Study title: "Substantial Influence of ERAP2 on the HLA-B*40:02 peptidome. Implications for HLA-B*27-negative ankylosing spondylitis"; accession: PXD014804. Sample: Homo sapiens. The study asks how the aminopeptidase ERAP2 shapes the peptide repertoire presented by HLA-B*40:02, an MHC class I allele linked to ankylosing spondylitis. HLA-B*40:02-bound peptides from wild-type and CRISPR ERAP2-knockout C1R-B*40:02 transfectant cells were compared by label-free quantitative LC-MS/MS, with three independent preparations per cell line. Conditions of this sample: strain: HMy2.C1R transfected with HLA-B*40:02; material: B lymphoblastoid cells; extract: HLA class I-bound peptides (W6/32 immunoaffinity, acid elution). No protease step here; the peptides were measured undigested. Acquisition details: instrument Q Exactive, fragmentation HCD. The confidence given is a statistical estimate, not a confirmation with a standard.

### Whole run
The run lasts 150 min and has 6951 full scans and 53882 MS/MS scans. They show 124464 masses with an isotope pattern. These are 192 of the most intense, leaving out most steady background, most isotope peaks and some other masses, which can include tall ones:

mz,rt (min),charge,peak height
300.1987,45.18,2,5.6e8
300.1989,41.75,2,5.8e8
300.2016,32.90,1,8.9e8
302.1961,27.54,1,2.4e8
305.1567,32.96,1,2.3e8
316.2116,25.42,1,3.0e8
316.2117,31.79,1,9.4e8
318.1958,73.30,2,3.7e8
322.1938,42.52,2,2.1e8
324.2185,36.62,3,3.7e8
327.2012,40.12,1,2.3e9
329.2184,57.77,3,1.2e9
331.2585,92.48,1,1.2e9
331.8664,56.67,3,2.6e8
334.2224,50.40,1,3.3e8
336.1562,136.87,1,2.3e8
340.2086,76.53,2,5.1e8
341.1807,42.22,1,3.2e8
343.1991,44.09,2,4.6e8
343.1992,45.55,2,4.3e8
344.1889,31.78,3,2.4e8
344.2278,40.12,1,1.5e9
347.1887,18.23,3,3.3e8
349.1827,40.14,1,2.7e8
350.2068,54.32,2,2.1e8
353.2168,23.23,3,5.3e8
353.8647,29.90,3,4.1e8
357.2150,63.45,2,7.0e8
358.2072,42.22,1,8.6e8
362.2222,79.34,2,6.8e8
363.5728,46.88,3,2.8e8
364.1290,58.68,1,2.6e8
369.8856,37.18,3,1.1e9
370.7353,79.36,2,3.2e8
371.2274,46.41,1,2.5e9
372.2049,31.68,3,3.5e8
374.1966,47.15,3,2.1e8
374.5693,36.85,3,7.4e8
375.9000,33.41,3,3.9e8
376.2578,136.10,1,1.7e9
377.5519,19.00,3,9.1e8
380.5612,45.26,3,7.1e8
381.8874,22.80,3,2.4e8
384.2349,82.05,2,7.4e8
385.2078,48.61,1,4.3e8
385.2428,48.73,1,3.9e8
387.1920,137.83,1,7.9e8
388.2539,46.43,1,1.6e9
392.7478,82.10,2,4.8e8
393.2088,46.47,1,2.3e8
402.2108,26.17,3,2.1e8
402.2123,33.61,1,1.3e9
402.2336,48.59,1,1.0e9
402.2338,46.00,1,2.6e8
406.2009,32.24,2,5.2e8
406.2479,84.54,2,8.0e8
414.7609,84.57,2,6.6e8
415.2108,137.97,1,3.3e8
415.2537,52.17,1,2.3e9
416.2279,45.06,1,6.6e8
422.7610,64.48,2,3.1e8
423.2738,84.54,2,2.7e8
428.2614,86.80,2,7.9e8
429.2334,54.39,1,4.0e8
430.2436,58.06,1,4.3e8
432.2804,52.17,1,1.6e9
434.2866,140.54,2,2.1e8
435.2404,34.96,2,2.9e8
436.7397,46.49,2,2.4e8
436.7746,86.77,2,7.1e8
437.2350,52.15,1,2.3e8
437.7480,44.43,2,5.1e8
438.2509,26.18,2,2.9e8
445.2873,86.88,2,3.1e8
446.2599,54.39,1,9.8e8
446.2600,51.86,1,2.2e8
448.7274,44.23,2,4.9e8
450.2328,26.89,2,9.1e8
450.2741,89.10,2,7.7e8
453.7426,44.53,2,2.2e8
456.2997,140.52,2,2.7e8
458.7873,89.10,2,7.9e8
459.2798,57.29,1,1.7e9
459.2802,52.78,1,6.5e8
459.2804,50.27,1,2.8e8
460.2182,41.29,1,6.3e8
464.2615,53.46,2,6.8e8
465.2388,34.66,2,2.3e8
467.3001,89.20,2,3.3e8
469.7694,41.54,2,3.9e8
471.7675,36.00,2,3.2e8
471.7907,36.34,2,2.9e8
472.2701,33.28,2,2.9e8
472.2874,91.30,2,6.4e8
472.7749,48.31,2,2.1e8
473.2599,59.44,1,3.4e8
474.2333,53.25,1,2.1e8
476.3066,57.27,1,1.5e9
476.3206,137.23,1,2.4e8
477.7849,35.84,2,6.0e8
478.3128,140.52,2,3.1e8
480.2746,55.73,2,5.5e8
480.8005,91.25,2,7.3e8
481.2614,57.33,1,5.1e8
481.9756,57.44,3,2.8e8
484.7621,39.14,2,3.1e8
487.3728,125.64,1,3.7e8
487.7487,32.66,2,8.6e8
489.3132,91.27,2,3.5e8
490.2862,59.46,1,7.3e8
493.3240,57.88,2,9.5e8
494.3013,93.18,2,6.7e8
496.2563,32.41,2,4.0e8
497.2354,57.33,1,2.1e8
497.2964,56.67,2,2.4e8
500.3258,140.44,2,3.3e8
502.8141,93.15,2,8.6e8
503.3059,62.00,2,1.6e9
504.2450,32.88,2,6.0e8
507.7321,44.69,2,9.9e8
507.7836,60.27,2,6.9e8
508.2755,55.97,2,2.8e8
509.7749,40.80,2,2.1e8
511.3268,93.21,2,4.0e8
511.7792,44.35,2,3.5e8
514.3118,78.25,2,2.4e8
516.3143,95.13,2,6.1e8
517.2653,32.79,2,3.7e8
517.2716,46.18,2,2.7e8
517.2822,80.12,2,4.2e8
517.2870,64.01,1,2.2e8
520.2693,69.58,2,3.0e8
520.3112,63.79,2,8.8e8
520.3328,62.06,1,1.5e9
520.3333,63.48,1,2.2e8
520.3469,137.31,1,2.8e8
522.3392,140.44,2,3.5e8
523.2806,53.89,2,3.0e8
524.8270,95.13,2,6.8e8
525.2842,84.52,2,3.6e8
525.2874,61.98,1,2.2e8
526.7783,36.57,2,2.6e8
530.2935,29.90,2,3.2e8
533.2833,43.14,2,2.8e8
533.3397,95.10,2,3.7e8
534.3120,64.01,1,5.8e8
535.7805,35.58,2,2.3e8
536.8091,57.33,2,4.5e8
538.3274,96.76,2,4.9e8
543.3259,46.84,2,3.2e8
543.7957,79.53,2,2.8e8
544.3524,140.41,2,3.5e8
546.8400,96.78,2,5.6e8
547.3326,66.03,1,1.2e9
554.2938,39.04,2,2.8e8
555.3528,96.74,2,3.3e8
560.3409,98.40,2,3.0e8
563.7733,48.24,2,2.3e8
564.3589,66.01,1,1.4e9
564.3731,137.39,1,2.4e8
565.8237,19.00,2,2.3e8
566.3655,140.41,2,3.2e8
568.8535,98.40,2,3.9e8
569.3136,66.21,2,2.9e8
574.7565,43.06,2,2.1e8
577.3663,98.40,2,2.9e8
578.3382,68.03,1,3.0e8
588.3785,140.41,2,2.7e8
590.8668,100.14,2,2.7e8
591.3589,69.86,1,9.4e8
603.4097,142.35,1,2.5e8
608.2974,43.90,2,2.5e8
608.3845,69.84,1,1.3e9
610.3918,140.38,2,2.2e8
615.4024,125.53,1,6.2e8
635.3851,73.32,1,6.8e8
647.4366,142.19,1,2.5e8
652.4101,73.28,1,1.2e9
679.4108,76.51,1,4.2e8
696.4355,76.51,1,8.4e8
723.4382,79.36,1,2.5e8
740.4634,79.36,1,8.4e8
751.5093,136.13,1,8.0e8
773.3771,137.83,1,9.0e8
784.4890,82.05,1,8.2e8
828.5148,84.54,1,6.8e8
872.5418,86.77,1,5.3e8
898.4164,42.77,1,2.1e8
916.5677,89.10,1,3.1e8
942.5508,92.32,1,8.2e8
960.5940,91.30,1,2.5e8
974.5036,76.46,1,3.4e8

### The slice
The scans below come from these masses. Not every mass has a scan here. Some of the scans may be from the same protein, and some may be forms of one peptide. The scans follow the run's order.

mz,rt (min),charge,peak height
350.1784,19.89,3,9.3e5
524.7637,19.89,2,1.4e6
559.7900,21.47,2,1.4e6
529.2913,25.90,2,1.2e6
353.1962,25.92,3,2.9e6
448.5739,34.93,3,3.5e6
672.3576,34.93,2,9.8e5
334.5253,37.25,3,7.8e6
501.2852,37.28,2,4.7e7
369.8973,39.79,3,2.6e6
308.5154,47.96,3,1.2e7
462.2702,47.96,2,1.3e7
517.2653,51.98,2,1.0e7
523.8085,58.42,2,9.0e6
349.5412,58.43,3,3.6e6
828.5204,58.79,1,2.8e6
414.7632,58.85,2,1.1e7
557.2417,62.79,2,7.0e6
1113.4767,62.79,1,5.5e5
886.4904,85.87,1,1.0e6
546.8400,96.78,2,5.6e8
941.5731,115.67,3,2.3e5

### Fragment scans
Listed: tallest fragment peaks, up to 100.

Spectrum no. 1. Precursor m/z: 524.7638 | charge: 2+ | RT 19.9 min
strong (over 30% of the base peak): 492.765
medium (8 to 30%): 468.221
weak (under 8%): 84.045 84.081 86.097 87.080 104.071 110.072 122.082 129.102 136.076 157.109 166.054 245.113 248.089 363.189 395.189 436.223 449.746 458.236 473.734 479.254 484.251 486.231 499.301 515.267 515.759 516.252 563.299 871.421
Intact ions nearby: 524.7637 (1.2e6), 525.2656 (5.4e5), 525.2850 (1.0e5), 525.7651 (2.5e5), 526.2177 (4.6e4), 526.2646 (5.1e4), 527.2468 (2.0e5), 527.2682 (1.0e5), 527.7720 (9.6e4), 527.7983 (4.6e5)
ID: REAEM(+15.99)RQL
Estimated confidence: 0.90
Runners-up: none close
Source protein: Pericentrin (PCNT, O95613)
Labelled peaks: 84.045 Imm-E-18, 86.097 Imm-L/I, 395.189 b6^2, 458.236 a4, 468.221 b4-18, 486.231 b4, 492.765 precursor-64^2, 499.301 y4-64, 515.759 precursor-18^2, 516.252 precursor-17^2, 563.299 y4

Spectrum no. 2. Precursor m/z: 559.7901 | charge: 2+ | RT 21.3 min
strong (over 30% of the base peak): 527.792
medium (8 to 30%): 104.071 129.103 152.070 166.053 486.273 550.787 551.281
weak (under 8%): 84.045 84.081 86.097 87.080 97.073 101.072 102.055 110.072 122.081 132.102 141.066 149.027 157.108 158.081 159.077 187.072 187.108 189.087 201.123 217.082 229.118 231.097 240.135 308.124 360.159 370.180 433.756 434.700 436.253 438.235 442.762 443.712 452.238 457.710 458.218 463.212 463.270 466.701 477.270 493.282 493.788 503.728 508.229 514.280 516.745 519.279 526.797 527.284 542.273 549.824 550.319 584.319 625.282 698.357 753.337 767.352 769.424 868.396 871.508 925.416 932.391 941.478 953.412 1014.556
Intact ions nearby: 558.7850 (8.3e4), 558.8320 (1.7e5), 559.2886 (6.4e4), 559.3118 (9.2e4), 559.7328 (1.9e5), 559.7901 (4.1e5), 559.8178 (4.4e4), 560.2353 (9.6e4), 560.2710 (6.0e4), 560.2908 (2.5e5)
ID: REAQVNVRM(+15.99)
Estimated confidence: 0.40
Runners-up: none close
Source protein: Thyroid hormone receptor-associated protein 3 (THRAP3, Q9Y2W1), if the peptide is right
Labelled peaks: 84.045 Imm-E-18, 101.072 Imm-Q, 102.055 Imm-E, 166.053 y1, 477.270 b8^2, 527.792 precursor-64^2, 550.787 precursor-18^2, 551.281 precursor-17^2, 584.319 b5, 698.357 b6

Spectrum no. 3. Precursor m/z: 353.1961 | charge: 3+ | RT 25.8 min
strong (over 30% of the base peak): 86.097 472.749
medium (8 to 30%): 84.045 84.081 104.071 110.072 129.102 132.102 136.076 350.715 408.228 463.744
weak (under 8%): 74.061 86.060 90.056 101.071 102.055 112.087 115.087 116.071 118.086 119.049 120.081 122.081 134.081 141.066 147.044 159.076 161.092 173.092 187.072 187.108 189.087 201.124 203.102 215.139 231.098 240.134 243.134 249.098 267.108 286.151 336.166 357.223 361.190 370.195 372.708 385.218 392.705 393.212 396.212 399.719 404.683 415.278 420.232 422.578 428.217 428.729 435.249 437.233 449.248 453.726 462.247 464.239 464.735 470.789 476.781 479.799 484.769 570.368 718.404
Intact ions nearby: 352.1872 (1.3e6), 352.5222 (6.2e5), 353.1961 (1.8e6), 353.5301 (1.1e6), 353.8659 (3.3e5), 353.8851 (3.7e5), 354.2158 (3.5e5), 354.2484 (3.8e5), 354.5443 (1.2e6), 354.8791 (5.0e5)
ID: IEDRNRIAA
Estimated confidence: 0.99
Runners-up: none close
Source protein: Interferon-induced helicase C domain-containing protein 1 (IFIH1, Q9BYX4)
Labelled peaks: 84.045 Imm-E-18, 86.097 Imm-L/I, 90.056 y1, 102.055 Imm-E, 112.087 Imm-R-17, 161.092 y2, 215.139 a2, 243.134 b2, 350.715 y6^2, 392.705 b6^2, 399.719 y7-17^2, 408.228 y7^2, 449.248 b7^2, 463.744 y8-18^2, 464.239 y8-17^2, 472.749 y8^2, 484.769 b8^2

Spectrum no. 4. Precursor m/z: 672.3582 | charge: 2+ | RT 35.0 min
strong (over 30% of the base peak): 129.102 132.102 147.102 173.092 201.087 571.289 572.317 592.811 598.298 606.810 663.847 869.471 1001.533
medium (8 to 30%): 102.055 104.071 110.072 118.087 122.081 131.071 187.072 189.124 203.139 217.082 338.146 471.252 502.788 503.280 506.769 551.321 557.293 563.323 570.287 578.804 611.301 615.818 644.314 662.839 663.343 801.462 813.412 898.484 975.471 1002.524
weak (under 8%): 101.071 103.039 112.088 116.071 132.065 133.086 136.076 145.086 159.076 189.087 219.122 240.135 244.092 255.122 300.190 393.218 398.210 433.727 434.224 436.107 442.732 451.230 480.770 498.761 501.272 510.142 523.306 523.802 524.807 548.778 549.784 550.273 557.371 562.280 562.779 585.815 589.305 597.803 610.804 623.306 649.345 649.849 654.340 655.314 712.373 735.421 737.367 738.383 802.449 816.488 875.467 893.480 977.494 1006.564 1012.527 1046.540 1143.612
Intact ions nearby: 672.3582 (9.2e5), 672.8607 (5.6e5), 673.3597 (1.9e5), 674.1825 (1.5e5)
ID: AEHLRKYNEAL
Estimated confidence: 0.99
Runners-up: none close
Source protein: Interferon-induced helicase C domain-containing protein 1 (IFIH1, Q9BYX4)
Labelled peaks: 102.055 Imm-E, 110.072 Imm-H, 112.088 Imm-R-17, 132.102 y1, 136.076 Imm-Y, 173.092 a2, 201.087 b2, 203.139 y2, 338.146 b3, 451.230 b4, 506.769 b8^2, 562.280 b9-18^2, 562.779 b9-17^2, 571.289 b9^2, 572.317 y9^2, 597.803 b10-18^2, 598.298 b10-17^2, 606.810 b10^2, 663.343 precursor-18^2, 663.847 precursor-17^2, 735.421 b6, 875.467 y7-18, 893.480 y7, 898.484 b7, 1006.564 y8, 1012.527 b8, 1143.612 y9

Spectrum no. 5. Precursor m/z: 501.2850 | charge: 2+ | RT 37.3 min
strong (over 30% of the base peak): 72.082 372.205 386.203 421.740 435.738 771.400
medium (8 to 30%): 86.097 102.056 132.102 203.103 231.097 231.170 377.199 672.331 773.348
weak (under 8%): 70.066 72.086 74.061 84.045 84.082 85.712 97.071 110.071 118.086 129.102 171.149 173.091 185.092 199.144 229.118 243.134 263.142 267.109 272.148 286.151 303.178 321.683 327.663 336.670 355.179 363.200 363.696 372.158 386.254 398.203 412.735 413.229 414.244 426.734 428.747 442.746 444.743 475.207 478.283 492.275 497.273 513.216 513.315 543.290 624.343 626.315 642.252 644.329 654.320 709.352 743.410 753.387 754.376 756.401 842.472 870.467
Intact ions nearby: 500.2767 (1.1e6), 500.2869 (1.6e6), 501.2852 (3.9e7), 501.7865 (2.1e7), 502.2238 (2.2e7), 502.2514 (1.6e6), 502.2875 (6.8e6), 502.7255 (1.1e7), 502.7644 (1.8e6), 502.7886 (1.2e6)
ID: REKEEVVL
Estimated confidence: 0.98
Runners-up: none close
Source protein: Pericentrin (PCNT, O95613)
Labelled peaks: 72.082 Imm-V, 84.045 Imm-E-18, 84.082 Imm-K-17, 86.097 Imm-L/I, 102.056 Imm-E, 132.102 y1, 171.149 internal-VV-28, 199.144 internal-VV, 229.118 internal-EV, 231.170 y2, 263.142 b4-18^2, 272.148 b4^2, 286.151 b2, 327.663 b5-18^2, 336.670 b5^2, 377.199 b6-18^2, 386.203 b6^2, 386.254 a3, 414.244 b3, 426.734 b7-18^2, 435.738 b7^2, 492.275 precursor-18^2, 543.290 b4, 654.320 b5-18, 672.331 b5, 743.410 a6, 753.387 b6-18, 754.376 b6-17, 771.400 b6, 842.472 a7, 870.467 b7
Looks chimeric with: TEM(+15.99)EVHEL/2 at m/z 502.22, with 231.097 b2, 398.203 y3, 497.273 y4, 626.315 y5, 773.348 y6

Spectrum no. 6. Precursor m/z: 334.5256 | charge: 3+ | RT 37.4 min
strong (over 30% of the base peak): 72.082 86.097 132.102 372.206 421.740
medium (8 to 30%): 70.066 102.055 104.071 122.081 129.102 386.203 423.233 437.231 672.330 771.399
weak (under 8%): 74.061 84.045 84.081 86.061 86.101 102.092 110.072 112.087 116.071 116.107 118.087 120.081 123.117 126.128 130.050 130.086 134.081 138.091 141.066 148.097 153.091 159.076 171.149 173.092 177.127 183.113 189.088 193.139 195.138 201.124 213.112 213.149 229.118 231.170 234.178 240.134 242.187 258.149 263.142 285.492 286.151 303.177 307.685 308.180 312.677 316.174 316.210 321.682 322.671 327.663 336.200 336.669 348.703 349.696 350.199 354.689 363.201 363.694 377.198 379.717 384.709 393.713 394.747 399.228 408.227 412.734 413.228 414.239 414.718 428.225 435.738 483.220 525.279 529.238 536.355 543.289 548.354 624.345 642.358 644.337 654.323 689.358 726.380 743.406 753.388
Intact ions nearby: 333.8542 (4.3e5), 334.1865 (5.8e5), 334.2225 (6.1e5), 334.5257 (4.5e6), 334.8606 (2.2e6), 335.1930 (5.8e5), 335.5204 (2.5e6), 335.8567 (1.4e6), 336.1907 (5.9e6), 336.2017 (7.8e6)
Same neutral mass as scan 5, at another charge and at about the same time. Shared peaks include scan 5's b4, b5, b5^2, b6, b6^2, b7^2, y1 and y2.
ID: REKEEVVL
Estimated confidence: 0.99
Runners-up: none close
Source protein: Pericentrin (PCNT, O95613)
Labelled peaks: 72.082 Imm-V, 84.045 Imm-E-18, 84.081 Imm-K-17, 86.097 Imm-L/I, 102.055 Imm-E, 112.087 Imm-R-17, 132.102 y1, 201.124 internal-EV-28, 229.118 internal-EV, 231.170 y2, 263.142 b4-18^2, 286.151 b2, 327.663 b5-18^2, 336.669 b5^2, 350.199 y6-17^2, 377.198 b6-18^2, 386.203 b6^2, 414.718 y7-17^2, 423.233 y7^2, 435.738 b7^2, 525.279 b4-18, 543.289 b4, 644.337 a5, 654.323 b5-18, 672.330 b5, 743.406 a6, 753.388 b6-18, 771.399 b6

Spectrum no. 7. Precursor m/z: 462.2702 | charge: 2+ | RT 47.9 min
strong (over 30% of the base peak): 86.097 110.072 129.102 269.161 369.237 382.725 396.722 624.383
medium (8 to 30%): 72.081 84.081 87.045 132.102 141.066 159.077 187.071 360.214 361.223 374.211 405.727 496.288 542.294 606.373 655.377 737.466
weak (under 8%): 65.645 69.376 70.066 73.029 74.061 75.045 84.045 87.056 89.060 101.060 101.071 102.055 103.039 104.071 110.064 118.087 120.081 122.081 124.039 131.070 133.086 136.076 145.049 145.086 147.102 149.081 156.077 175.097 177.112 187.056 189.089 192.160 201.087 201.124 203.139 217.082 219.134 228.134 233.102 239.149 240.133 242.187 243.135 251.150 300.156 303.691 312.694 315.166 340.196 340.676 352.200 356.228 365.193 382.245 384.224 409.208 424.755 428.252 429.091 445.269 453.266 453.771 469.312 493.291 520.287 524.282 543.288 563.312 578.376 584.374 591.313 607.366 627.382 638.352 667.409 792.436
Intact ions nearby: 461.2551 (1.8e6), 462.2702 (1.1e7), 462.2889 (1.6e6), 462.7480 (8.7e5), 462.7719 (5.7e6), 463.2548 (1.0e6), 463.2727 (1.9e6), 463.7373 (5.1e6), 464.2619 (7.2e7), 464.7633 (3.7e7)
ID: GEIKNIHL
Estimated confidence: 0.99
Runners-up: none close
Source protein: RNA-binding protein 8A (RBM8A, Q9Y5S9)
Labelled peaks: 84.045 Imm-E-18, 84.081 Imm-K-17, 86.097 Imm-L/I, 87.056 Imm-N, 102.055 Imm-E, 110.072 Imm-H, 132.102 y1, 159.077 a2, 187.071 b2, 228.134 internal-NI, 240.133 y4-17^2, 242.187 internal-IK, 243.135 internal-EI, 251.150 y2-18, 269.161 y2, 300.156 b3, 312.694 y5^2, 356.228 internal-IKN, 365.193 internal-NIH, 369.237 y6^2, 382.245 y3, 396.722 b7^2, 424.755 y7-18^2, 428.252 b4, 453.266 precursor-18^2, 469.312 internal-IKNI, 493.291 internal-KNIH, 496.288 y4, 524.282 b5-18, 542.294 b5, 624.383 y5, 627.382 a6, 638.352 b6-17, 655.377 b6, 737.466 y6, 792.436 b7

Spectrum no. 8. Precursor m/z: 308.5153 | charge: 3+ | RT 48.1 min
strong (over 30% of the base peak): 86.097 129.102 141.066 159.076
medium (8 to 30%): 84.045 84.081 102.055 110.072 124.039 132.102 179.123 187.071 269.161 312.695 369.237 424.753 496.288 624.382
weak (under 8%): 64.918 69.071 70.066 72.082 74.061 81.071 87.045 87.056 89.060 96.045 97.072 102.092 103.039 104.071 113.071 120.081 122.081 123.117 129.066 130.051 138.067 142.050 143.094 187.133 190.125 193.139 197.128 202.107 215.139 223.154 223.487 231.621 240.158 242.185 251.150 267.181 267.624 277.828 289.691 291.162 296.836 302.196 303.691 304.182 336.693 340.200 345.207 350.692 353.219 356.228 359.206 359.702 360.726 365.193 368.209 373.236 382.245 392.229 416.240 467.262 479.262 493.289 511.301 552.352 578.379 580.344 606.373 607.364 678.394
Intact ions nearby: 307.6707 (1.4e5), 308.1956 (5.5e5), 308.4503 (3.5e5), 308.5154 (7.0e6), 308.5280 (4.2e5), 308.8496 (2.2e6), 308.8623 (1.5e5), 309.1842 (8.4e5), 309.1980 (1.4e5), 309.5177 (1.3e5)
The same neutral mass as scan 7, at another charge and at about the same time. Shared peaks include that scan's b2, y1, y2, y3, y4, y5, y5^2 and y6^2.
ID: GEIKNIHL
Estimated confidence: 0.99
Runners-up: none close
Source protein: RNA-binding protein 8A (RBM8A, Q9Y5S9)
Labelled peaks: 84.045 Imm-E-18, 84.081 Imm-K-17, 86.097 Imm-L/I, 87.056 Imm-N, 102.055 Imm-E, 110.072 Imm-H, 132.102 y1, 159.076 a2, 187.071 b2, 242.185 internal-IK, 251.150 y2-18, 269.161 y2, 304.182 y5-17^2, 312.695 y5^2, 356.228 internal-IKN, 360.726 y6-17^2, 365.193 internal-NIH, 369.237 y6^2, 382.245 y3, 424.753 y7-18^2, 479.262 y4-17, 493.289 internal-KNIH, 496.288 y4, 624.382 y5

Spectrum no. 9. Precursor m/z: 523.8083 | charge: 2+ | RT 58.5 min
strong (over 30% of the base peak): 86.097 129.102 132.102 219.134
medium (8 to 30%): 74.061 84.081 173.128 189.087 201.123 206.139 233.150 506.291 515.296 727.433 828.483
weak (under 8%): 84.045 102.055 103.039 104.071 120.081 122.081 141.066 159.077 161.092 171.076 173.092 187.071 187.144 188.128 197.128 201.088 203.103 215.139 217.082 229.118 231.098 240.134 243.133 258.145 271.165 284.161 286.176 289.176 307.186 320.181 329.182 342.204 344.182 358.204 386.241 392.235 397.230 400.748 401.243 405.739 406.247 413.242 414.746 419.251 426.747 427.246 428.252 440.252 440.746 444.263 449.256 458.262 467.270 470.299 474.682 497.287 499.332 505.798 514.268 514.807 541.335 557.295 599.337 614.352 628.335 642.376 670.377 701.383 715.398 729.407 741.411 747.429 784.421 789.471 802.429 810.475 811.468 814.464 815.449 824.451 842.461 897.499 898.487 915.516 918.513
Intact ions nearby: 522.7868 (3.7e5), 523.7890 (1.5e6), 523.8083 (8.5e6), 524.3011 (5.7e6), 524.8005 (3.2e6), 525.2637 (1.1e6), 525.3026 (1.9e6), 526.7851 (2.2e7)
ID: KEKIDLTSL
Estimated confidence: 0.98
Runners-up: none close
Source protein: Schlafen family member 5 (SLFN5, Q08AF3)
Labelled peaks: 74.061 Imm-T, 84.045 Imm-E-18, 84.081 Imm-K-17, 86.097 Imm-L/I, 102.055 Imm-E, 132.102 y1, 161.092 internal-TS-28, 171.076 internal-TS-18, 187.144 internal-LT-28, 189.087 internal-TS, 197.128 internal-LT-18, 201.123 y2-18, 215.139 internal-LT, 219.134 y2, 229.118 internal-ID, 240.134 b2-18, 258.145 b2, 320.181 y3, 342.204 internal-IDL, 386.241 b3, 405.739 b7-18^2, 414.746 b7^2, 449.256 b8-18^2, 458.262 b8^2, 470.299 internal-KIDL, 514.807 precursor-18^2, 515.296 precursor-17^2, 614.352 b5, 727.433 b6, 789.471 y7, 810.475 b7-18, 828.483 b7, 897.499 b8-18, 898.487 b8-17, 915.516 b8, 918.513 y8

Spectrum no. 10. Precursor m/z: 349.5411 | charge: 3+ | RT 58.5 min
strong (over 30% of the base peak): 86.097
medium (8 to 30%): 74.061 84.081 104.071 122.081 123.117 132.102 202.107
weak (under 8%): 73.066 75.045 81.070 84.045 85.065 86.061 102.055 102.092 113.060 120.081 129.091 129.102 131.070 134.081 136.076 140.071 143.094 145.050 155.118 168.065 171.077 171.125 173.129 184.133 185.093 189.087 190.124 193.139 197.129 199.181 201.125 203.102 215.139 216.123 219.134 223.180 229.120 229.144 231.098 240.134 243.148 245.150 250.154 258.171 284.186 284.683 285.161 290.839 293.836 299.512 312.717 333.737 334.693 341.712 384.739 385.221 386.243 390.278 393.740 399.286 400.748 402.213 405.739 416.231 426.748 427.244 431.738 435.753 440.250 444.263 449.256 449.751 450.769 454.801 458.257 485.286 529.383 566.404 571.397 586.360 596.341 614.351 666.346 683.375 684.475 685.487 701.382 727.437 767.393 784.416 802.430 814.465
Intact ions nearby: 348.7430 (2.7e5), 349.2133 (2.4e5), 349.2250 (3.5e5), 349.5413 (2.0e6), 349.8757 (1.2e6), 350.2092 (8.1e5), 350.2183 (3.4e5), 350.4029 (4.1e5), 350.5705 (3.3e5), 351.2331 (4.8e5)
Same neutral mass as scan 9, at another charge and at about the same time. Recurring here: scan 9's b3, b5, b6, b8^2, y1 and y2.
ID: KEKIDLTSL
Estimated confidence: 0.99
Runners-up: none close
Source protein: Schlafen family member 5 (SLFN5, Q08AF3)
Labelled peaks: 74.061 Imm-T, 84.045 Imm-E-18, 84.081 Imm-K-17, 86.097 Imm-L/I, 102.055 Imm-E, 132.102 y1, 201.125 y2-18, 219.134 y2, 240.134 b2-18, 386.243 b3, 405.739 b7-18^2, 449.256 b8-18^2, 449.751 b8-17^2, 458.257 b8^2, 586.360 a5, 596.341 b5-18, 614.351 b5, 727.437 b6

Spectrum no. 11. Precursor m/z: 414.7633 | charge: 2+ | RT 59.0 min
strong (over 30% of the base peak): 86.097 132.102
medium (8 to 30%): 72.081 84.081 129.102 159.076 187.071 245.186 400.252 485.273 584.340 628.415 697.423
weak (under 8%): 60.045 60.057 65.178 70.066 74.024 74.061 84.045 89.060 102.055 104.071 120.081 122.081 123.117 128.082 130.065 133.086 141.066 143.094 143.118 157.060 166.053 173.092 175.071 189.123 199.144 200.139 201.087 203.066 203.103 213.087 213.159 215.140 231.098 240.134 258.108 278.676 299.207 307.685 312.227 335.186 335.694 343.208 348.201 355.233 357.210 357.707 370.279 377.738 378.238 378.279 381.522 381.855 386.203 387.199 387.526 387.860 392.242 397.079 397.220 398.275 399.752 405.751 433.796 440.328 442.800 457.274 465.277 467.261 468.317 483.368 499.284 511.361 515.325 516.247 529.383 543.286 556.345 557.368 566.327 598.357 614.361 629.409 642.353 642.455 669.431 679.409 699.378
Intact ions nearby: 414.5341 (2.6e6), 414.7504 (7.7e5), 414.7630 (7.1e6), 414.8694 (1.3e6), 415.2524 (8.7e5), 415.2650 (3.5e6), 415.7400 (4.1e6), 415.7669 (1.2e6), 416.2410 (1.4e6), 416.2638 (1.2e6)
ID: GEAKVVLL
Estimated confidence: 0.99
Runners-up: none close
Source protein: Synaptobrevin homolog YKT6 (YKT6, O15498)
Labelled peaks: 72.081 Imm-V, 84.045 Imm-E-18, 84.081 Imm-K-17, 86.097 Imm-L/I, 102.055 Imm-E, 132.102 y1, 159.076 a2, 173.092 internal-EA-28, 187.071 b2, 199.144 internal-VV, 200.139 internal-AK, 201.087 internal-EA, 213.159 internal-VL, 245.186 y2, 258.108 b3, 299.207 internal-AKV, 312.227 internal-VVL, 377.738 y7-17^2, 386.203 b4, 398.275 internal-AKVV, 457.274 a5, 467.261 b5-18, 485.273 b5, 556.345 a6, 566.327 b6-18, 584.340 b6, 642.455 y6, 669.431 a7, 679.409 b7-18, 697.423 b7

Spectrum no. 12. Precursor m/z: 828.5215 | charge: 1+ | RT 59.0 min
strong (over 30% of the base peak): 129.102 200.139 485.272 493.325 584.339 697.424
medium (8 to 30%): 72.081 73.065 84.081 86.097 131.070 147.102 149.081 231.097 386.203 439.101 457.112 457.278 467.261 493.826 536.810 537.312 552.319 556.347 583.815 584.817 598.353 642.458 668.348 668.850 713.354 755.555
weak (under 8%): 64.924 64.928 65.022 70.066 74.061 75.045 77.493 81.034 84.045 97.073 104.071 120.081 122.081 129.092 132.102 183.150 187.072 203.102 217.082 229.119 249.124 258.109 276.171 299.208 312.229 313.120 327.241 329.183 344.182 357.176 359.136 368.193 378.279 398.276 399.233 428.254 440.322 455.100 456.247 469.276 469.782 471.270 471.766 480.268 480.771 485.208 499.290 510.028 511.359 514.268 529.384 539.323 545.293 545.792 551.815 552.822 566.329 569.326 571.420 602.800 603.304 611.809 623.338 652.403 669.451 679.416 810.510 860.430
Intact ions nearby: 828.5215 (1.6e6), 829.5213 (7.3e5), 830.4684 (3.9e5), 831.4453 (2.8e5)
Same neutral mass as scan 11, at another charge and at about the same time. The peaks in common include that scan's b2, b3, b4, b5, b6, b7, y1 and y6.
ID: GEAKVVLL
Estimated confidence: 0.99
Runners-up: none close
Source protein: Synaptobrevin homolog YKT6 (YKT6, O15498)
Labelled peaks: 72.081 Imm-V, 84.045 Imm-E-18, 84.081 Imm-K-17, 86.097 Imm-L/I, 132.102 y1, 187.072 b2, 258.109 b3, 299.208 internal-AKV, 312.229 internal-VVL, 327.241 internal-KVV, 329.183 internal-EAK, 368.193 b4-18, 386.203 b4, 398.276 internal-AKVV, 428.254 internal-EAKV, 440.322 internal-KVVL, 457.278 a5, 467.261 b5-18, 485.272 b5, 556.347 a6, 566.329 b6-18, 571.420 y5, 584.339 b6, 642.458 y6, 679.416 b7-18, 697.424 b7, 810.510 precursor-18

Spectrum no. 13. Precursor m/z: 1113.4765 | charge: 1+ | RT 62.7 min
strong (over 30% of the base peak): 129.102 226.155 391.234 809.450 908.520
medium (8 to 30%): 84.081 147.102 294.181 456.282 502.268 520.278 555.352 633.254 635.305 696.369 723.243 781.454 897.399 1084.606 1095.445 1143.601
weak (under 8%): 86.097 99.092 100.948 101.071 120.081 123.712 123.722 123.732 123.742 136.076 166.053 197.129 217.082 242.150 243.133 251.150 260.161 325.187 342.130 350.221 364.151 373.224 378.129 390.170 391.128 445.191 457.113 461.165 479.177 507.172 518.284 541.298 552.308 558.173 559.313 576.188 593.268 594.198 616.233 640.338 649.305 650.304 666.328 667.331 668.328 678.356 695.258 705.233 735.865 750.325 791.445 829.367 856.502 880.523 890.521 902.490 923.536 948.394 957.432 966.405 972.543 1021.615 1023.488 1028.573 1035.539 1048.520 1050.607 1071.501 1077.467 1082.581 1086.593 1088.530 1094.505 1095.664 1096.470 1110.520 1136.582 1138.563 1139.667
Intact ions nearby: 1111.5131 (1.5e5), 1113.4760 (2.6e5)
ID: SEFDDEPKF
Estimated confidence: 0.99
Runners-up: none close
Source protein: Thyroid hormone receptor-associated protein 3 (THRAP3, Q9Y2W1)
Labelled peaks: 84.081 Imm-K-17, 120.081 Imm-F, 217.082 b2, 294.181 y2, 342.130 internal-DEP, 364.151 b3, 373.224 y3-18, 378.129 internal-FDD, 391.234 y3, 461.165 b4-18, 479.177 b4, 502.268 y4-18, 507.172 internal-EFDD, 520.278 y4, 576.188 b5-18, 594.198 b5, 635.305 y5, 705.233 b6-18, 723.243 b6, 750.325 y6, 897.399 y7, 948.394 b8

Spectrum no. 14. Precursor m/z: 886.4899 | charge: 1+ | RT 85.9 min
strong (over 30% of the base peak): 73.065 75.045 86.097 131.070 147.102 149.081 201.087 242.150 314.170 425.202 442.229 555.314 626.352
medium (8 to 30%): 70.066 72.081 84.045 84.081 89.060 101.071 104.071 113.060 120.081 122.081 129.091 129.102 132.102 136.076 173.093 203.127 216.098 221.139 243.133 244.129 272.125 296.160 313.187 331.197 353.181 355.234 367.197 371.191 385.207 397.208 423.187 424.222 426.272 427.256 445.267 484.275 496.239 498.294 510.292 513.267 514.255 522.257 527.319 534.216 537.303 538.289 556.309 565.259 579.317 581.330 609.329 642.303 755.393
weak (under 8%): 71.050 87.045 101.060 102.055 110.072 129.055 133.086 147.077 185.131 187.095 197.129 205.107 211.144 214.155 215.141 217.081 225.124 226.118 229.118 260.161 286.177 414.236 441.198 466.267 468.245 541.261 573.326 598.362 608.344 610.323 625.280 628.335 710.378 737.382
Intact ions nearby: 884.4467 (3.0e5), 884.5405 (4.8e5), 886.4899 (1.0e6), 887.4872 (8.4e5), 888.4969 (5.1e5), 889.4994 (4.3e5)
ID: AELQLAEL
Estimated confidence: 0.70
Runners-up: LQAELAEI (0.25)
Different peptides fit this precursor.
Source protein: Pericentrin (PCNT, O95613), if the peptide is right
Labelled peaks (first sequence): 84.045 Imm-E-18, 86.097 Imm-L/I, 101.071 Imm-Q, 102.055 Imm-E, 132.102 y1, 173.093 a2, 201.087 b2, 243.133 y2-18, 286.177 a3, 313.187 internal-QLA, 314.170 b3, 353.181 internal-ELQ-18, 355.234 internal-LQL, 371.191 internal-ELQ, 414.236 a4, 424.222 b4-18, 425.202 b4-17, 426.272 internal-LQLA, 427.256 y4-18, 442.229 b4, 445.267 y4, 484.275 internal-ELQL, 527.319 a5, 537.303 b5-18, 538.289 b5-17, 555.314 b5, 573.326 y5, 608.344 b6-18, 609.329 b6-17, 626.352 b6, 737.382 b7-18, 755.393 b7

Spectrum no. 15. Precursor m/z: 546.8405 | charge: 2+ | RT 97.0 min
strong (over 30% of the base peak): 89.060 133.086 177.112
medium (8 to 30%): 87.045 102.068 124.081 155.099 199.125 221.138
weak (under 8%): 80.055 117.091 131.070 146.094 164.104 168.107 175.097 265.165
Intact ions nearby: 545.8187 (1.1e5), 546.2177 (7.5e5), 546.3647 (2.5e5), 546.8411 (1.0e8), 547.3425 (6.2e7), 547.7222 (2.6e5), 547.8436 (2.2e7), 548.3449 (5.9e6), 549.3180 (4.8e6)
ID: no peptide assigned

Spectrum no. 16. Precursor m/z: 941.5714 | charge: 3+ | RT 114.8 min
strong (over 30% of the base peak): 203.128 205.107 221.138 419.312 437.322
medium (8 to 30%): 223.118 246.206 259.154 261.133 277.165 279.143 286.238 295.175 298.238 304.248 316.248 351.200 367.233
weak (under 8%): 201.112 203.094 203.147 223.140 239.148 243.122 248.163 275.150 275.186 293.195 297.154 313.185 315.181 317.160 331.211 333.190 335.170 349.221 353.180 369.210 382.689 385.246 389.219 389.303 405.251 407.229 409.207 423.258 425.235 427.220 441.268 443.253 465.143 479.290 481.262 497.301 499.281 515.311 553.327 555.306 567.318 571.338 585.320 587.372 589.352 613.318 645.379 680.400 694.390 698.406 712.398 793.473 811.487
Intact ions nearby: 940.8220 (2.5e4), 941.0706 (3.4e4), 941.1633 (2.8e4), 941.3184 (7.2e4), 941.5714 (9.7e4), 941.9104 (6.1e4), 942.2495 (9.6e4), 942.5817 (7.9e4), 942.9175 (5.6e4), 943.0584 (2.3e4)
ID: no peptide assigned

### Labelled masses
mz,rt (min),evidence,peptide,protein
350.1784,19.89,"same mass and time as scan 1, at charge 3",REAEM(+15.99)RQL,PCNT
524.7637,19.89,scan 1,REAEM(+15.99)RQL,PCNT
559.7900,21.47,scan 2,REAQVNVRM(+15.99) (only a guess),"THRAP3, if the peptide is right"
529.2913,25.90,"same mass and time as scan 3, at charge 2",IEDRNRIAA,IFIH1
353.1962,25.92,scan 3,IEDRNRIAA,IFIH1
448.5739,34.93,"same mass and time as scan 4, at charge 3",AEHLRKYNEAL,IFIH1
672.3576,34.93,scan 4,AEHLRKYNEAL,IFIH1
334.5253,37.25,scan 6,REKEEVVL,PCNT
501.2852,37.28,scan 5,REKEEVVL,PCNT
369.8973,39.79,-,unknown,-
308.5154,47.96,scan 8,GEIKNIHL,RBM8A
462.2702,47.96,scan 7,GEIKNIHL,RBM8A
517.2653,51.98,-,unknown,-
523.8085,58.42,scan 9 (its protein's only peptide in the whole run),KEKIDLTSL,SLFN5 (rests on one peptide)
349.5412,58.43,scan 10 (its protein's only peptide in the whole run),KEKIDLTSL,SLFN5 (rests on one peptide)
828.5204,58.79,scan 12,GEAKVVLL,YKT6
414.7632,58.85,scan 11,GEAKVVLL,YKT6
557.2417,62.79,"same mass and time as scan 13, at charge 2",SEFDDEPKF,THRAP3
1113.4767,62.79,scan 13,SEFDDEPKF,THRAP3
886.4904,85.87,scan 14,AELQLAEL (uncertain),"PCNT, if the peptide is right"
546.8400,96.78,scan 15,"likely a PEG-type polymer or detergent, in a series 44.026 Da apart in neutral mass",-
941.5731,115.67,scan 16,unknown,-

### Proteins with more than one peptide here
- Scans 1, 5 and 6: 2 peptides of Pericentrin (PCNT, O95613). These scans cover residues 312-319 and 792-799 of its 3336 residues. Scan 14 may belong here too.
- Scans 3 and 4: 2 peptides of Interferon-induced helicase C domain-containing protein 1 (IFIH1, Q9BYX4). These scans cover residues 146-154 and 601-611 of its 1025 residues.